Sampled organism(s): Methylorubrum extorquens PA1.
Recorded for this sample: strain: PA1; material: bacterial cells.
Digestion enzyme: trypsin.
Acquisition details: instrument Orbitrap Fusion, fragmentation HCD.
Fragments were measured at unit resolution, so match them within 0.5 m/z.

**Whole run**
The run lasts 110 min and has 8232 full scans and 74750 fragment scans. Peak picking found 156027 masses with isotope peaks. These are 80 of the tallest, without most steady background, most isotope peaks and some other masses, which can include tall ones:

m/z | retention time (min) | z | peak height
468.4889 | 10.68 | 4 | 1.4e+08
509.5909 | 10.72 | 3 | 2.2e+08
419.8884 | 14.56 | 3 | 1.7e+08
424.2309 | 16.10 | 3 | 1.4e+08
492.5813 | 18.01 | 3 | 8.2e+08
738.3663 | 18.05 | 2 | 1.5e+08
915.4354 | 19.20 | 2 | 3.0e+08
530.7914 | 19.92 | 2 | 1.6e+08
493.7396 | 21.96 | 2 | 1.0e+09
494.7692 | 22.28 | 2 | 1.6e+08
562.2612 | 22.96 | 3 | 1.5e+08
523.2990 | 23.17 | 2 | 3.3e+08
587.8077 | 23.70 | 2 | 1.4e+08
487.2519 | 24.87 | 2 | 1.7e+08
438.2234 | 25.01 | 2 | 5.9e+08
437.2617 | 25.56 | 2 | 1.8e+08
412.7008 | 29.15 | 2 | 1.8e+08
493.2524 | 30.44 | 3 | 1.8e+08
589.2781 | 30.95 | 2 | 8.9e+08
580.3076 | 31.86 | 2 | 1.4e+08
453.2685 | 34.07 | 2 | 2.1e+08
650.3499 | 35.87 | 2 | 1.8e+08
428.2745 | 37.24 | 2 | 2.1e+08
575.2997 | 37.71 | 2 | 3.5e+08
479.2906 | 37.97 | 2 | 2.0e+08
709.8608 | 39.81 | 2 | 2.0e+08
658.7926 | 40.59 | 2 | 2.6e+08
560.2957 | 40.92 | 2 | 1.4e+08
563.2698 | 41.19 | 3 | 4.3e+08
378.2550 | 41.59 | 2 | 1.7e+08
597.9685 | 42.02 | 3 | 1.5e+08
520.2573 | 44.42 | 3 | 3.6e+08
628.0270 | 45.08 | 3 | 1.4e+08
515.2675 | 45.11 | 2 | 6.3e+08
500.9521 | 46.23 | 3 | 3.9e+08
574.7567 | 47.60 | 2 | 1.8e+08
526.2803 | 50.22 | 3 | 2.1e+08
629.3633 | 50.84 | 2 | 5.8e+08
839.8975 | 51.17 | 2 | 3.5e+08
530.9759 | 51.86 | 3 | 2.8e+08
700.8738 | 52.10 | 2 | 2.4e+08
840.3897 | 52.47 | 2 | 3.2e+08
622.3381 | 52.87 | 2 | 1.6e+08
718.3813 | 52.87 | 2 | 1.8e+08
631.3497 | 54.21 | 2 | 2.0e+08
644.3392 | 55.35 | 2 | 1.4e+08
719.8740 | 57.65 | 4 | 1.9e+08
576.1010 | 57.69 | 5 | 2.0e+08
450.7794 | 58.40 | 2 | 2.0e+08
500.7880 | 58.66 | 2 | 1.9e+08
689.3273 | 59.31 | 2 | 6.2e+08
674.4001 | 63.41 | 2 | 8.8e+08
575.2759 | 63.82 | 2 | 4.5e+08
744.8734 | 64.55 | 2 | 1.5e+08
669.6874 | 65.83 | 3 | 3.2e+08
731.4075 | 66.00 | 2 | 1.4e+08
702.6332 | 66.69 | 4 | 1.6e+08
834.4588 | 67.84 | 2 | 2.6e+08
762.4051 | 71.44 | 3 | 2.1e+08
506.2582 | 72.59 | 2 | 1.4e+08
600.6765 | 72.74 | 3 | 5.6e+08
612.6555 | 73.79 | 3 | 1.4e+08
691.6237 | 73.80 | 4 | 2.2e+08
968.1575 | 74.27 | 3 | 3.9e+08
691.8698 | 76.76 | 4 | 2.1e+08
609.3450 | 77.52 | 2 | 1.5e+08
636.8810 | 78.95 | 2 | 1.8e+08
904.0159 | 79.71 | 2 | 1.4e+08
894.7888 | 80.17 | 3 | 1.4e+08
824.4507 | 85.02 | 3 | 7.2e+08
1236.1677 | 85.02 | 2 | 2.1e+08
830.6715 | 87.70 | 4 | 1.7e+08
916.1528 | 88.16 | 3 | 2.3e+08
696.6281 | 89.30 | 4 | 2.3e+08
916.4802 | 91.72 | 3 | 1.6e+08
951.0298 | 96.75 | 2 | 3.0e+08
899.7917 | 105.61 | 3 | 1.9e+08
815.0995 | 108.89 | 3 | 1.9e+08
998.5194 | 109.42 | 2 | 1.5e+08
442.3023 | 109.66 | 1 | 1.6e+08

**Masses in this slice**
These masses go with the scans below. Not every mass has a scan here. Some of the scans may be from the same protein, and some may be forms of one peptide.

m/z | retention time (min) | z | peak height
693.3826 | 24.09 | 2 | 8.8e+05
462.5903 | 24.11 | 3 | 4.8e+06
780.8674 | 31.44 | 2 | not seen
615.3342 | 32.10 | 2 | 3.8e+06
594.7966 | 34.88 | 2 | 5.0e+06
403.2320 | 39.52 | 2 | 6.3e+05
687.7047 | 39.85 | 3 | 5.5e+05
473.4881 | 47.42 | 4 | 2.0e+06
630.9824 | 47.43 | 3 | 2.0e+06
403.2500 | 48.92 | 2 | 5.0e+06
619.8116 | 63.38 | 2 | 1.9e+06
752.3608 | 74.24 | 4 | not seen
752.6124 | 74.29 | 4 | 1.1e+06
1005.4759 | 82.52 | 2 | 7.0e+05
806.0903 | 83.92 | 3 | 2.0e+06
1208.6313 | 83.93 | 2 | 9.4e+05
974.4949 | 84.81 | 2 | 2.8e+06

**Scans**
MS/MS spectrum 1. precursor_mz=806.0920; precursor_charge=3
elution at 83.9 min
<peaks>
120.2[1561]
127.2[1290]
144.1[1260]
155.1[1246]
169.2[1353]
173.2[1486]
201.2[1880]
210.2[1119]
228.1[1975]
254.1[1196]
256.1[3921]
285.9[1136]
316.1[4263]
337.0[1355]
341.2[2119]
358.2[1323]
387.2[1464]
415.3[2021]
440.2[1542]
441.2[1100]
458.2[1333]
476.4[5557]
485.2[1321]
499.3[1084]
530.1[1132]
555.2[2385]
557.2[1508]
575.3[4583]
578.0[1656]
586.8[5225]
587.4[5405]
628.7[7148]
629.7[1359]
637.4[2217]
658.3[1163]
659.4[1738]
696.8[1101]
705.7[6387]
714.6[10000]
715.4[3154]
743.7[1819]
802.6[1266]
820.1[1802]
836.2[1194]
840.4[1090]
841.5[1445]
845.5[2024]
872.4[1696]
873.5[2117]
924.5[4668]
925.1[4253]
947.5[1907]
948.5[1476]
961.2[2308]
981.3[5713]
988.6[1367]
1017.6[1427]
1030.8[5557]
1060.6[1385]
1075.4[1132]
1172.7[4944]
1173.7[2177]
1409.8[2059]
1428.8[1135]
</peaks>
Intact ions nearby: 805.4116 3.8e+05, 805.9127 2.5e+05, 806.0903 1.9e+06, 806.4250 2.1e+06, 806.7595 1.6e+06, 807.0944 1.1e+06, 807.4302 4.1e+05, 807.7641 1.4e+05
Possible identities: {"VTAATMPAFVPGTPSDGQLVTSLR": 0.90}
From: Parvulin-like PPIase (BK022_21035, A0A1S1NWS7, Methylorubrum extorquens)
Fragment ions:
immonium F: 120.2
a2: 173.2
b2: 201.2
y3-NH3: 358.2
y4-H2O: 458.2
y4: 476.4
b6-H2O or y5-H2O: 557.2
y5 or b6: 575.3
y11^2: 586.8
y12^2: 637.4
y14^2: 714.6
b9-H2O: 872.4
y8: 873.5
y9: 988.6
y10: 1075.4
y11: 1172.7
y11 M+1: 1173.7
b15: 1428.8

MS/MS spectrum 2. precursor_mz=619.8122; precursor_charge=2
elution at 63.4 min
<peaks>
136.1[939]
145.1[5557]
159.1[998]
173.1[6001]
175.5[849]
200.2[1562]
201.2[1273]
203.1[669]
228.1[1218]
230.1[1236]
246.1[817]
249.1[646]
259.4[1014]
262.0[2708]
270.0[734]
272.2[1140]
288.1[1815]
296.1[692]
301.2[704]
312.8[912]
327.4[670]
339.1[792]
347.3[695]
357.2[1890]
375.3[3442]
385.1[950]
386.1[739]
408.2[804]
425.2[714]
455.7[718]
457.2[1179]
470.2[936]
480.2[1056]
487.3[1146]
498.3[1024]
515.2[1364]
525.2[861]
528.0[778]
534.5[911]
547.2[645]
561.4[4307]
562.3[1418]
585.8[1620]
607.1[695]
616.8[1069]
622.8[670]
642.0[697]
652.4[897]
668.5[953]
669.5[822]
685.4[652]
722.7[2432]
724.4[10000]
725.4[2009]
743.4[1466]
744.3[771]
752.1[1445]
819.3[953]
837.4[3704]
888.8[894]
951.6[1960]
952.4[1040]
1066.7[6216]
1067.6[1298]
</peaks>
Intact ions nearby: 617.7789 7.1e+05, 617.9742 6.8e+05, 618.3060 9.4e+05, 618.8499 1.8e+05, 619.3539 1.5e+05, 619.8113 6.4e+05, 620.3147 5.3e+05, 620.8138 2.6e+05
Possible identities: {"TADNLYWLSR": 0.99}
From: A alpha-helical domain with a conserved ER moti (BK022_10330, A0A1S1P4Z6, Methylorubrum extorquens)
Fragment ions:
immonium Y: 136.1
a2: 145.1
immonium W: 159.1
b2: 173.1
b3-H2O: 270.0
b3: 288.1
y3: 375.3
b4-NH3: 385.1
a5: 487.3
b5-NH3: 498.3
b5: 515.2
y4: 561.4
y4 M+1: 562.3
y5: 724.4
y5 M+1: 725.4
y6: 837.4
y7: 951.6
y7 M+1: 952.4
y8: 1066.7
y8 M+1: 1067.6

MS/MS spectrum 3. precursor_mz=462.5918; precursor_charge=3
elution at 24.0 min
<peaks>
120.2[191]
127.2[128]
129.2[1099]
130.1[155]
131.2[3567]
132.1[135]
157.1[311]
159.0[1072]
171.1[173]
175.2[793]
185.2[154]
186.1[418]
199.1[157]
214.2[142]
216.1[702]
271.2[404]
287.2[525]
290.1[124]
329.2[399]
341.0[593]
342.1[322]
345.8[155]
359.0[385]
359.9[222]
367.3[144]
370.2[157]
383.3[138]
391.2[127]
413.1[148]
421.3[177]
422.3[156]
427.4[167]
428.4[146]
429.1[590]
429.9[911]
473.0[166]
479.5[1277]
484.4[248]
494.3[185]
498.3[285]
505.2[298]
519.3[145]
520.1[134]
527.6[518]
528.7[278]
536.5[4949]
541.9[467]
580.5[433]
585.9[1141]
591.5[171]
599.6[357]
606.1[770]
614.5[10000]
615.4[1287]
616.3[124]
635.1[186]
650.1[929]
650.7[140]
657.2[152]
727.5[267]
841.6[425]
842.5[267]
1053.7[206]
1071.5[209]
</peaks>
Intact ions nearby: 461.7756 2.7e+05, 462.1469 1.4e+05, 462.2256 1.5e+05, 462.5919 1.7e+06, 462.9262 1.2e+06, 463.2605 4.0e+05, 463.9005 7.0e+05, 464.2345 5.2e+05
Possible identities: {"SAGVNVNQTALRR": 0.99}
From: Parvulin-like PPIase (BK022_21035, A0A1S1NWS7, Methylorubrum extorquens)
Fragment ions:
a2: 131.2
y1-H2O: 157.1
b2: 159.0
y1: 175.2
b3: 216.1
b5: 429.1
y7^2: 429.9
y8^2: 479.5
y4-NH3: 498.3
y9^2: 536.5
y10^2: 585.9
y11^2: 614.5
y12^2: 650.1
y9: 1071.5

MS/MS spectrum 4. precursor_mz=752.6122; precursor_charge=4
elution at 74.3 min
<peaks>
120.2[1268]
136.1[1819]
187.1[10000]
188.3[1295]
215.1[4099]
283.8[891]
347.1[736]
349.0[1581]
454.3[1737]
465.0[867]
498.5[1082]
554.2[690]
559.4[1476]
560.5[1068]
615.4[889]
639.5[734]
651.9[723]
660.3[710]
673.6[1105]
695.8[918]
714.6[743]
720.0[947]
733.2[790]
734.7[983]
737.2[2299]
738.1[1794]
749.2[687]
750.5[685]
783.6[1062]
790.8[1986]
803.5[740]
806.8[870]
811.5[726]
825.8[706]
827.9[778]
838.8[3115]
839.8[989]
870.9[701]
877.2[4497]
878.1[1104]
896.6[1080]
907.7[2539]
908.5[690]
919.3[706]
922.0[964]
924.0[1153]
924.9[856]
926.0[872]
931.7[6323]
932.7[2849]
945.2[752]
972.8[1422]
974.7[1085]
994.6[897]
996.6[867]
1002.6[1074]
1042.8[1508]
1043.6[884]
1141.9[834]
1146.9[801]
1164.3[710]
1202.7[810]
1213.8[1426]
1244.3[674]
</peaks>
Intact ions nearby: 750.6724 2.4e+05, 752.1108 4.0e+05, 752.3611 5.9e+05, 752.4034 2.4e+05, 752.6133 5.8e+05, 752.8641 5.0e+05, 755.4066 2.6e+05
Possible identities: {"TLYDSVNEHTVC(cam)NFLAFSPHNPSSIR with an M+2 precursor": 0.90}
From: A alpha-helical domain with a conserved ER moti (BK022_10330, A0A1S1P4Z6, Methylorubrum extorquens)
Fragment ions:
immonium F: 120.2
immonium Y: 136.1
a2: 187.1
b2: 215.1
y8^2: 454.3
y5: 559.4
y6: 673.6
y13^2: 737.2
y22^3: 838.8
y23^3: 877.2
y8: 907.7
y8 M+1: 908.5
y9: 994.6
y18^2: 1042.8
y20^2: 1164.3
y21^2: 1213.8

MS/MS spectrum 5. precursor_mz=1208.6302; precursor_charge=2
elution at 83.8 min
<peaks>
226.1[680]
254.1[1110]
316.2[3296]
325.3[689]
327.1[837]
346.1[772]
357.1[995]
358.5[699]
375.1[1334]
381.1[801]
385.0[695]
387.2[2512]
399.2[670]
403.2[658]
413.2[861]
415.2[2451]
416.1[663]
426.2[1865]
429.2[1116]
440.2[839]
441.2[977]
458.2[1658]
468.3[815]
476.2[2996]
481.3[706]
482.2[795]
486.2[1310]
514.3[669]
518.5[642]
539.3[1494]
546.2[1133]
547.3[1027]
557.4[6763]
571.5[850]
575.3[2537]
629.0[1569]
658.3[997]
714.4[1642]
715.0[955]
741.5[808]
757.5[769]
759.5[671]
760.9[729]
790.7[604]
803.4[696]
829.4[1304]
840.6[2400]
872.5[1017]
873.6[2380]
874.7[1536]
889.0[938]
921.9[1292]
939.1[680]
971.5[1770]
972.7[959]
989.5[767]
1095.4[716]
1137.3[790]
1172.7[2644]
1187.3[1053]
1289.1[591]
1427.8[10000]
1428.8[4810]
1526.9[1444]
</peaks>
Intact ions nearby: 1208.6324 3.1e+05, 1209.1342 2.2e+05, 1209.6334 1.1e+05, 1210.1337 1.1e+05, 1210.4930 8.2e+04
Same neutral mass as scan 1, at another charge and at about the same time. The peaks in common include that scan's y4, y8, y11 and y14^2.
Possible identities: {"VTAATMPAFVPGTPSDGQLVTSLR": 0.90}
From: Parvulin-like PPIase (BK022_21035, A0A1S1NWS7, Methylorubrum extorquens)
Fragment ions:
b3-H2O: 254.1
b4-H2O: 325.3
y3: 375.1
b5-H2O: 426.2
y4: 476.2
b6-H2O: 557.4
b6 or y5: 575.3
y14^2: 714.4
b9-H2O: 872.5
y8: 873.6
y8 M+1: 874.7
y18^2: 921.9
b10-H2O or y9-NH3: 971.5
b10: 989.5
y11: 1172.7
y14: 1427.8
y15: 1526.9

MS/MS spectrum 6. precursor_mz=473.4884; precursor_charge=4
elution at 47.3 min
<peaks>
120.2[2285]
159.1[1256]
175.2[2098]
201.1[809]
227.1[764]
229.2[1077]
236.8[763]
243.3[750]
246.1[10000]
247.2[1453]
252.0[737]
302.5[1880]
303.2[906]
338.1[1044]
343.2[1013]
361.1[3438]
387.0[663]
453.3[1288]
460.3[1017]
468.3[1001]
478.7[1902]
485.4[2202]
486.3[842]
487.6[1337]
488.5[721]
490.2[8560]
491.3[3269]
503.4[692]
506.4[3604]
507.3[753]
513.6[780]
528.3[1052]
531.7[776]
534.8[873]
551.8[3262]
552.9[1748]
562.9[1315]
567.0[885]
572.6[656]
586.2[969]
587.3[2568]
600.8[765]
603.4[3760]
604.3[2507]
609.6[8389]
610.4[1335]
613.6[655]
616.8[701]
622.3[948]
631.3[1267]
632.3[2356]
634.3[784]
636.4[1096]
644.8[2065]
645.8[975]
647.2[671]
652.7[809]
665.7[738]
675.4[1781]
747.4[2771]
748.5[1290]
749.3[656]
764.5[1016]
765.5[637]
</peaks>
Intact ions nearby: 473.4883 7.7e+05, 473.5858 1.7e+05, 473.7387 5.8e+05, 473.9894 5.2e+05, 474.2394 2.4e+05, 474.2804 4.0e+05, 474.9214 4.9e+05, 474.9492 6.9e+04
Possible identities: {"VRDGGFDKVQDAIEDAR": 0.99}
From: Parvulin-like PPIase (BK022_21035, A0A1S1NWS7, Methylorubrum extorquens)
Fragment ions:
immonium F: 120.2
y1: 175.2
y2-NH3: 229.2
b5^2: 243.3
y2: 246.1
a3 or y3-H2O: 343.2
y3: 361.1
b5-NH3 or b13^3: 468.3
b5: 485.4
b5 M+1: 486.3
y4: 490.2
y4 M+1: 491.3
b10^2: 551.8
y5: 603.4
b11^2: 609.6
b6: 632.3
b12^2: 644.8
b7: 747.4
b7 M+1: 748.5

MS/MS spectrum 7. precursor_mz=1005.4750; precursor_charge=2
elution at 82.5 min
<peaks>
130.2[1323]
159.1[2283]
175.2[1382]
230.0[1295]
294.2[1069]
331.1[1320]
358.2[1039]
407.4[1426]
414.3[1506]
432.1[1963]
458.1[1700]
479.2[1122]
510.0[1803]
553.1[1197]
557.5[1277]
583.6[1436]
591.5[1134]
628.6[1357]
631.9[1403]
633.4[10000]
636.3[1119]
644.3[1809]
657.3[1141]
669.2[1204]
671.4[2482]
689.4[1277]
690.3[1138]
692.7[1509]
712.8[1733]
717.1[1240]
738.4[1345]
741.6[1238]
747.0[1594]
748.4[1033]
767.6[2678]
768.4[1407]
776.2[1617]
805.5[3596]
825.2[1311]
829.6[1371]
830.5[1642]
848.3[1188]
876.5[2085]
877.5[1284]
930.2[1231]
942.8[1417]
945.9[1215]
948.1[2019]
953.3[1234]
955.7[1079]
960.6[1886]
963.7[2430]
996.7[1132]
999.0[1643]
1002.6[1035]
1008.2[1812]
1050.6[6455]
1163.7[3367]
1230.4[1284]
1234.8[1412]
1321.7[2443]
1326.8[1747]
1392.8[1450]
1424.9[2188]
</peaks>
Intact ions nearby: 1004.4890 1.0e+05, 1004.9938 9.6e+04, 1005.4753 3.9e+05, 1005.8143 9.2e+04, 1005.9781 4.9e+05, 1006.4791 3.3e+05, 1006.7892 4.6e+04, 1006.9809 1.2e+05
Possible identities: {"TSNEWASALSSAGDPELFK": 0.99}
From: A alpha-helical domain with a conserved ER moti (BK022_10330, A0A1S1P4Z6, Methylorubrum extorquens)
Fragment ions:
y1-NH3: 130.2
immonium W: 159.1
y2: 294.2
y3: 407.4
b4-H2O: 414.3
b4: 432.1
y5: 633.4
b6-H2O: 671.4
b6: 689.4
y6: 748.4
b7: 776.2
y7: 805.5
b8-NH3: 830.5
y8: 876.5
y8 M+1: 877.5
b9: 960.6
y9: 963.7
precursor-H2O^2: 996.7
y10: 1050.6
y11: 1163.7
y12: 1234.8
y13: 1321.7
y14: 1392.8

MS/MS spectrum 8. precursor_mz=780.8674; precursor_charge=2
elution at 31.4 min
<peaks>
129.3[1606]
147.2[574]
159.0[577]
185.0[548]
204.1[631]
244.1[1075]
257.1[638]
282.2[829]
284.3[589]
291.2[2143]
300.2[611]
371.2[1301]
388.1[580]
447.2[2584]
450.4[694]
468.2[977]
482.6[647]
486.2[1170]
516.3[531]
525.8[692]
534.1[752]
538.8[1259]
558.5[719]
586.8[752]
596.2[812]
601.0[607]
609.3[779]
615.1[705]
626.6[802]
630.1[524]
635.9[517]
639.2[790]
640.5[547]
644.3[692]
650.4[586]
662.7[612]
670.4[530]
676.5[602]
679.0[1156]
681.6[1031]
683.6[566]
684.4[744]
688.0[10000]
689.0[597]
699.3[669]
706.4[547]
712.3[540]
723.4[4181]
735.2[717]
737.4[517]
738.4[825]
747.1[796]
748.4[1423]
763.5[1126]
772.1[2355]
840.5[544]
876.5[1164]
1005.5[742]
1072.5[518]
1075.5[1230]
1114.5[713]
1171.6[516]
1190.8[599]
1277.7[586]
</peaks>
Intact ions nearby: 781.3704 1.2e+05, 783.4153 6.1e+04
Possible identities: {"DAPSDAKQWDGVSGK": 0.99}
From: Ferredoxin (KEC54_21880, A0AAX3WCB5, Methylorubrum extorquens)
Fragment ions:
y1-H2O: 129.3
y1: 147.2
y2: 204.1
b3: 284.3
y3: 291.2
b4: 371.2
y5: 447.2
b5-H2O: 468.2
b5: 486.2
y11^2: 596.2
y13-H2O^2: 679.0
y13^2: 688.0
y14^2: 723.4
y7: 748.4
precursor-H2O^2: 772.1
y8: 876.5
y10: 1075.5
b10: 1114.5
b11: 1171.6
y11: 1190.8
y12: 1277.7

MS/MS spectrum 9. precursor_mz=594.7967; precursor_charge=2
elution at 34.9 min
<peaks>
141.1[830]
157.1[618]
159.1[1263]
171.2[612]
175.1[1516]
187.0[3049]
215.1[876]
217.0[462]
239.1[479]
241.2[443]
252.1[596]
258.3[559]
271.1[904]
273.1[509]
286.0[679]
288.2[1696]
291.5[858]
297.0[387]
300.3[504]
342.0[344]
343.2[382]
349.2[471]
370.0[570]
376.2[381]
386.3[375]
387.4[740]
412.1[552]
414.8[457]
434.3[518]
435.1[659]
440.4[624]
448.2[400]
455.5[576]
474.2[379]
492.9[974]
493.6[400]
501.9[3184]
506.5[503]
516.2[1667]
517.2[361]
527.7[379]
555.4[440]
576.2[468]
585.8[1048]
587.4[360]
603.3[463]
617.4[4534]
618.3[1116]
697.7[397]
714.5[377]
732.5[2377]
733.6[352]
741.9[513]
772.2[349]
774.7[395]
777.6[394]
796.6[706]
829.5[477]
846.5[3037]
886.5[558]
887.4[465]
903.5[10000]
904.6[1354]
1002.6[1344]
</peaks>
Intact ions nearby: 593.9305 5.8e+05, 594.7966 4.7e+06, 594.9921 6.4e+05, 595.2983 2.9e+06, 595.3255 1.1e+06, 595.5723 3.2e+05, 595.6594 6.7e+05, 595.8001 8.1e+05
Possible identities: {"ADVGNDTEVLR": 0.99}
From: Parvulin-like PPIase (BK022_21035, A0A1S1NWS7, Methylorubrum extorquens)
Fragment ions:
y1-H2O: 157.1
a2: 159.1
y1: 175.1
b2: 187.0
a3: 258.3
y2-NH3: 271.1
y2: 288.2
b4: 343.2
y3: 387.4
y9-H2O^2: 492.9
y9^2: 501.9
y4: 516.2
y4 M+1: 517.2
precursor-H2O^2: 585.8
y5: 617.4
y5 M+1: 618.3
y6-H2O: 714.5
y6: 732.5
y6 M+1: 733.6
y7-NH3: 829.5
y7: 846.5
y8-NH3: 886.5
y8: 903.5
y8 M+1: 904.6
y9: 1002.6

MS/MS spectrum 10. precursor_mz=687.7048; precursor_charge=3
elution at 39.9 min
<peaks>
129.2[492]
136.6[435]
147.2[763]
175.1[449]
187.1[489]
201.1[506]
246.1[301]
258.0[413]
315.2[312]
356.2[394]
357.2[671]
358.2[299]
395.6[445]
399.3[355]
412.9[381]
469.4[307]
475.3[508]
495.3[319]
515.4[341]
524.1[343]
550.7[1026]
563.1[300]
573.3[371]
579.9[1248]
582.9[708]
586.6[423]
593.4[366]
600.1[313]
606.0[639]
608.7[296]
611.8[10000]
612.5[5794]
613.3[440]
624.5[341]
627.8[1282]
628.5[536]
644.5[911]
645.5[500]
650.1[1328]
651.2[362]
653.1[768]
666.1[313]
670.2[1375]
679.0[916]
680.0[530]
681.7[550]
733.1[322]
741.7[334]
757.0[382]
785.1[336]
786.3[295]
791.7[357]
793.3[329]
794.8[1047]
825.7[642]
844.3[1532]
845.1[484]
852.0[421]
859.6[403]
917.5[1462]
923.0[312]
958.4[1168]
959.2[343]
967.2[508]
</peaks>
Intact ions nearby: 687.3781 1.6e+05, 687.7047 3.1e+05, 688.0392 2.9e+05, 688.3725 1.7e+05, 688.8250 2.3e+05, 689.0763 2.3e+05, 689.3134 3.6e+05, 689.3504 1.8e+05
Possible identities: {"IDPSHEKPLAEVRDEVVK": 0.90}
From: Parvulin-like PPIase (BK022_21035, A0A1S1NWS7, Methylorubrum extorquens)
Fragment ions:
y1: 147.2
a2: 201.1
y2: 246.1
y14^3: 550.7
y16^3: 611.8
y11^2: 627.8
y17^3 or b12-H2O^2: 650.1
b6: 679.0
b6 M+1: 680.0
b14^2: 794.8
y7: 844.3
b17^2: 958.4

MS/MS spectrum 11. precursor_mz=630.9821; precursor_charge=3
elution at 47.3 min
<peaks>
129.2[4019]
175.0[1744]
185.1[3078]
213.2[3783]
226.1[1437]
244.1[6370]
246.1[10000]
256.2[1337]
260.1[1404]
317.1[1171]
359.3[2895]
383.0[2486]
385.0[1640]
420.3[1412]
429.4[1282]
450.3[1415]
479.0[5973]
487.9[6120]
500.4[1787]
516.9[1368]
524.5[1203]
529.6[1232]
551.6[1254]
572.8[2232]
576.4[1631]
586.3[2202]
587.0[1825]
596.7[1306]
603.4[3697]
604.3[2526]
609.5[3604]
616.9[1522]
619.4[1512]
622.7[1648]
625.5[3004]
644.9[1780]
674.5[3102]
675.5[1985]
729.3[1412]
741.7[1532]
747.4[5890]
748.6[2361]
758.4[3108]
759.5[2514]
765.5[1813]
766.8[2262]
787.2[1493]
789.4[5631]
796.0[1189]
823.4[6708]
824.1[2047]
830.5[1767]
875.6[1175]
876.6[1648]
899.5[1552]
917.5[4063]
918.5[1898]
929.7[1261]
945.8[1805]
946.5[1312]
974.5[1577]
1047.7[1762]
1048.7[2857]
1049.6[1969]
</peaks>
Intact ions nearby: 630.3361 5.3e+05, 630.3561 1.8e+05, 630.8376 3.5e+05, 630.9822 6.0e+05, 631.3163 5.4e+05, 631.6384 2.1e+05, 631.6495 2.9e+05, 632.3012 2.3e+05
Same neutral mass as scan 6, at another charge and at about the same time. Shared peaks include scan 6's b7, b11^2, b12^2, y1, y2 and y5.
Possible identities: {"VRDGGFDKVQDAIEDAR": 0.99}
From: Parvulin-like PPIase (BK022_21035, A0A1S1NWS7, Methylorubrum extorquens)
Fragment ions:
y1: 175.0
y2: 246.1
b2: 256.2
b8-H2O^2: 429.4
b9-H2O^2: 479.0
b9^2: 487.9
y10^2: 572.8
y5-NH3: 586.3
y5: 603.4
b11^2: 609.5
b12^2: 644.9
y6: 674.5
b7-H2O: 729.3
b7: 747.4
b7 M+1: 748.6
y7: 789.4
b15^2: 823.4
b8: 875.6
y8-H2O: 899.5
y8: 917.5
y8 M+1: 918.5
b9: 974.5

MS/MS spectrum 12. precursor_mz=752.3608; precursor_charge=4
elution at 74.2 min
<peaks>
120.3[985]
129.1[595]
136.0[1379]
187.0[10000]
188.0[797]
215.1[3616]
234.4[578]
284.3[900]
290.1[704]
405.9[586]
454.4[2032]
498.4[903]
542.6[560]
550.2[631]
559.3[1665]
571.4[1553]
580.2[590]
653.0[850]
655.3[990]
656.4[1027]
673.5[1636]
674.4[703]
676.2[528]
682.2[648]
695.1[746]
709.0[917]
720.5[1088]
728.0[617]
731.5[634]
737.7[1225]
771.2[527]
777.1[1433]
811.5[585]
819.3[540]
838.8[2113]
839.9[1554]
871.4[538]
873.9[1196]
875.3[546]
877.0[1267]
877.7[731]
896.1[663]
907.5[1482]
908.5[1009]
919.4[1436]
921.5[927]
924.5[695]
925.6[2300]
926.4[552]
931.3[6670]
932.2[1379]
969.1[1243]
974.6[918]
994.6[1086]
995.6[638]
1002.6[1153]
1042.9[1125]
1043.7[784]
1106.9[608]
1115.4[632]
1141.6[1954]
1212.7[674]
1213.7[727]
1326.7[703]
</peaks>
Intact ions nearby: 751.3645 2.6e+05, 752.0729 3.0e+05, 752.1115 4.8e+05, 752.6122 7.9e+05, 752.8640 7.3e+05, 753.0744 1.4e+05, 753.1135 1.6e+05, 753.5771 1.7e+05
Possible identities: {"TLYDSVNEHTVC(cam)NFLAFSPHNPSSIR with an M+1 precursor": 0.85, "something unlisted": 0.15}
From: A alpha-helical domain with a conserved ER moti (BK022_10330, A0A1S1P4Z6, Methylorubrum extorquens)
Fragment ions:
immonium Y: 136.0
a2: 187.0
b2: 215.1
y7^2: 405.9
y8^2: 454.4
y5: 559.3
y10^2: 571.4
b5: 580.2
y6-H2O: 655.3
y6-NH3: 656.4
y6: 673.5
y6 M+1: 674.4
y13-H2O^2: 728.0
y22^3: 838.8
y15^2: 873.9
y23^3: 877.0
y8: 907.5
y8 M+1: 908.5
y24^3: 931.3
y25^3: 969.1
y9: 994.6
y9 M+1: 995.6
y18^2: 1042.9
y10: 1141.6
y11: 1212.7
y21^2: 1213.7

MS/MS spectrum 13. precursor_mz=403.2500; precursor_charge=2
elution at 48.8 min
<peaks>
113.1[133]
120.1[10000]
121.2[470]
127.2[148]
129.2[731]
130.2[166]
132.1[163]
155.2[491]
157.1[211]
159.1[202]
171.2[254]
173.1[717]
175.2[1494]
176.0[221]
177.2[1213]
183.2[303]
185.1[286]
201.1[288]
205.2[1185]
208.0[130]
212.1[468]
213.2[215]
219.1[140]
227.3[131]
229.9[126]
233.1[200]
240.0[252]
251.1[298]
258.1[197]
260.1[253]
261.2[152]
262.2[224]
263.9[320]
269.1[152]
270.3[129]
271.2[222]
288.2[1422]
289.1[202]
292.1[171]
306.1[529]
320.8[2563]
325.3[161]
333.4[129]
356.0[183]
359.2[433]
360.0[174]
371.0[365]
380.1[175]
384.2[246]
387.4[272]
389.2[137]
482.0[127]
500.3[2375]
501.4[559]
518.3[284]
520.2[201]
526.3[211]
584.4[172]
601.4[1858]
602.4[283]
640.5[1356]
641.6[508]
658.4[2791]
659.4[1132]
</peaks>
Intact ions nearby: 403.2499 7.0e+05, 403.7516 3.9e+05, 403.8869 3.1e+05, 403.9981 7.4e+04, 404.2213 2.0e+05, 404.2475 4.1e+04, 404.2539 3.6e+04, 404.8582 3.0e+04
Possible identities: {"FGTVLLR": 0.98}
From: Parvulin-like PPIase (BK022_21035, A0A1S1NWS7, Methylorubrum extorquens)
Fragment ions:
y1-H2O: 157.1
y1: 175.2
a2: 177.2
b2: 205.2
y2-NH3: 271.2
y2 or b3-H2O: 288.2
b3: 306.1
y6-H2O^2: 320.8
y3-NH3: 384.2
y4: 500.3
y4 M+1: 501.4
b5: 518.3
y5: 601.4
y5 M+1: 602.4
y6-H2O: 640.5
y6-H2O M+1: 641.6
y6: 658.4
y6 M+1: 659.4

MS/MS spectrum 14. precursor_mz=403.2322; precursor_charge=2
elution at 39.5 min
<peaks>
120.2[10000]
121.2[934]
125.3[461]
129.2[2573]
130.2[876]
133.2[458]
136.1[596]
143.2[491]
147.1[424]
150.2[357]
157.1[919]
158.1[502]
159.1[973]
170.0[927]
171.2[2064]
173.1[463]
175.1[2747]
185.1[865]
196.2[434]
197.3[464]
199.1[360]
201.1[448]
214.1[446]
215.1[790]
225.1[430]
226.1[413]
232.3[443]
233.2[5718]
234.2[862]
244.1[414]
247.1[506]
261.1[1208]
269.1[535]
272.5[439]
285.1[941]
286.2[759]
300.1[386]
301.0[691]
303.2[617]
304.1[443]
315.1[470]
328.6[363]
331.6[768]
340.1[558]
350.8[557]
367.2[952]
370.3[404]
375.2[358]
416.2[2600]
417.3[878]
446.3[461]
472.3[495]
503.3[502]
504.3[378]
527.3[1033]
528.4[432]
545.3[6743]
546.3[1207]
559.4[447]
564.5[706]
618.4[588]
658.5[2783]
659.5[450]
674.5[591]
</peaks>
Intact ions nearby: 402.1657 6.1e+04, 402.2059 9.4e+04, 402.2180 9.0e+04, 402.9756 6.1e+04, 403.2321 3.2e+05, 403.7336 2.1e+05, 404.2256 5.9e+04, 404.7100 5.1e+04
Possible identities: unidentified

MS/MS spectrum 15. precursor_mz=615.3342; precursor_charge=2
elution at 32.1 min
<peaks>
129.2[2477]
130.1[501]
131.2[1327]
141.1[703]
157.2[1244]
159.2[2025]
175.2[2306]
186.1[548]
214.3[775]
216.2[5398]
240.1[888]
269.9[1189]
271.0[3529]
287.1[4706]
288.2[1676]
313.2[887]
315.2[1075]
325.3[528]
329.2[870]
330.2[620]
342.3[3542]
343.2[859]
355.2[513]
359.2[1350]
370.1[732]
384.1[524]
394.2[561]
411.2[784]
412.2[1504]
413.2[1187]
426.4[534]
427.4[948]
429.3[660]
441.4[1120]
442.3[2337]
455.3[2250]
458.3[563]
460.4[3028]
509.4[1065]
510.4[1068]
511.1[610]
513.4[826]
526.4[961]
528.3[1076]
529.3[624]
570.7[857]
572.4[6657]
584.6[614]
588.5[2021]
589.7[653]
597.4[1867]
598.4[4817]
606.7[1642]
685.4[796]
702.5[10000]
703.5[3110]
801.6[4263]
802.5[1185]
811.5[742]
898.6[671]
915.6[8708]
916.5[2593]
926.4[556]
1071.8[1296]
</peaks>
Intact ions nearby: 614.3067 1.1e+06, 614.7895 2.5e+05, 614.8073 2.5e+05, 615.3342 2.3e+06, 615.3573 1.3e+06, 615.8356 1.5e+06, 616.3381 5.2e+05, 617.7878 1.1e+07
Relative to scan 3, this peptide measures about 156.10 Da lighter. Shared peaks include scan 3's b2, b3, b5 and y1. Shifted by that mass, divided by the ion's charge: that scan's y9 to 915.6 (y8 here), y9^2 to 458.3 (y8^2 here).
Possible identities: {"SAGVNVNQTALR": 0.99}
From: Parvulin-like PPIase (BK022_21035, A0A1S1NWS7, Methylorubrum extorquens)
Fragment ions:
a2: 131.2
b2-H2O: 141.1
y1-H2O: 157.2
b2: 159.2
y1: 175.2
b3: 216.2
b4: 315.2
y3-NH3: 342.3
y3: 359.2
b5-H2O: 411.2
b5-NH3: 412.2
b5: 429.3
y4-H2O: 442.3
y8^2: 458.3
y4: 460.4
b6-H2O: 510.4
b6: 528.3
y5: 588.5
precursor-H2O^2: 606.7
y6-NH3: 685.4
y6: 702.5
y6 M+1: 703.5
y7: 801.6
y7 M+1: 802.5
y8-NH3: 898.6
y8: 915.6
y8 M+1: 916.5
y10: 1071.8

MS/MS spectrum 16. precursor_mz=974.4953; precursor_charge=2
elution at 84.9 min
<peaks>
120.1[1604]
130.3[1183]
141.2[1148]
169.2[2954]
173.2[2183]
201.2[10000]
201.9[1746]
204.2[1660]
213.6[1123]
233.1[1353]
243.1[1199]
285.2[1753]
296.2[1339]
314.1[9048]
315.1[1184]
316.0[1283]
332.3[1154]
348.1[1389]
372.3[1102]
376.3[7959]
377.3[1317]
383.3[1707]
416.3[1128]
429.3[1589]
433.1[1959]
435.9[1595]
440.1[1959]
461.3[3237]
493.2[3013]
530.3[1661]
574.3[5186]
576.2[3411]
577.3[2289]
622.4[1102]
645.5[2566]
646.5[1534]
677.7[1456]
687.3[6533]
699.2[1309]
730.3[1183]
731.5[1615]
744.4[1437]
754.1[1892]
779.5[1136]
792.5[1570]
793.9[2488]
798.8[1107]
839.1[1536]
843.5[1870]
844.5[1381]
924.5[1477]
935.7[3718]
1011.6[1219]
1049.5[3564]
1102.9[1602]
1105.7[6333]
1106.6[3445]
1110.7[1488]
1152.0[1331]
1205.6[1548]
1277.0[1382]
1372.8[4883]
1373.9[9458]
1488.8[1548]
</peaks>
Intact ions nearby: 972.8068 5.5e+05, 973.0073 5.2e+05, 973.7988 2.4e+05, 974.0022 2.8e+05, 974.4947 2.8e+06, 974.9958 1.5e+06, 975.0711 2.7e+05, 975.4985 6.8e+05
Possible identities: {"AELFDPAVGNAAFALEQGK": 0.99}
From: Parvulin-like PPIase (BK022_21035, A0A1S1NWS7, Methylorubrum extorquens)
Fragment ions:
immonium F: 120.1
y1-NH3: 130.3
a2: 173.2
b2: 201.2
y2: 204.2
b3-H2O: 296.2
b3: 314.1
y3: 332.3
y4 or b4: 461.3
y5: 574.3
b5: 576.2
y6: 645.5
y14^2: 687.3
b7: 744.4
y7: 792.5
b8: 843.5
y11: 1105.7
y11 M+1: 1106.6
y14: 1372.8

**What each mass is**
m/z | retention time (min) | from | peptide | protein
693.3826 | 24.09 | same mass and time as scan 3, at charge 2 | SAGVNVNQTALRR | Parvulin-like PPIase (A0A1S1NWS7)
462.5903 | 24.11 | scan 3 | SAGVNVNQTALRR | Parvulin-like PPIase (A0A1S1NWS7)
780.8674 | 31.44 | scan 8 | DAPSDAKQWDGVSGK | Ferredoxin (A0AAX3WCB5)
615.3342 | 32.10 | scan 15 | SAGVNVNQTALR | Parvulin-like PPIase (A0A1S1NWS7)
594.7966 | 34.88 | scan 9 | ADVGNDTEVLR | Parvulin-like PPIase (A0A1S1NWS7)
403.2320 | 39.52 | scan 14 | unknown | -
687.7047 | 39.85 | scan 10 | IDPSHEKPLAEVRDEVVK | Parvulin-like PPIase (A0A1S1NWS7)
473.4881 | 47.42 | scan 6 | VRDGGFDKVQDAIEDAR | Parvulin-like PPIase (A0A1S1NWS7)
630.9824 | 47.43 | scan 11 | VRDGGFDKVQDAIEDAR | Parvulin-like PPIase (A0A1S1NWS7)
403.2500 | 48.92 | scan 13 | FGTVLLR | Parvulin-like PPIase (A0A1S1NWS7)
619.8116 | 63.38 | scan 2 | TADNLYWLSR | A alpha-helical domain with a conserved ER moti (A0A1S1P4Z6)
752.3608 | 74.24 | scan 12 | TLYDSVNEHTVC(cam)NFLAFSPHNPSSIR with an M+1 precursor | A alpha-helical domain with a conserved ER moti (A0A1S1P4Z6)
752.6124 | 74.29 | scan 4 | TLYDSVNEHTVC(cam)NFLAFSPHNPSSIR with an M+2 precursor | A alpha-helical domain with a conserved ER moti (A0A1S1P4Z6)
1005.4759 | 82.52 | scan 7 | TSNEWASALSSAGDPELFK | A alpha-helical domain with a conserved ER moti (A0A1S1P4Z6)
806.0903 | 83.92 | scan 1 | VTAATMPAFVPGTPSDGQLVTSLR | Parvulin-like PPIase (A0A1S1NWS7)
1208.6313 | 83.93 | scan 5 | VTAATMPAFVPGTPSDGQLVTSLR | Parvulin-like PPIase (A0A1S1NWS7)
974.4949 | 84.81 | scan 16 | AELFDPAVGNAAFALEQGK | Parvulin-like PPIase (A0A1S1NWS7)

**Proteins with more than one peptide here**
- Scans 1, 3, 5, 6, 9, 10, 11, 13, 15 and 16: 8 peptides of Parvulin-like PPIase (BK022_21035, A0A1S1NWS7, Methylorubrum extorquens). These scans cover residues 322-340, 349-355, 383-399, 450-460, 474-491, 575-598 and 616-628 of its 634 residues.
- Scans 2, 4, 7 and 12: 3 peptides of A alpha-helical domain with a conserved ER moti (BK022_10330, A0A1S1P4Z6, Methylorubrum extorquens). These scans cover residues 5-14 and 43-87 of its 314 residues.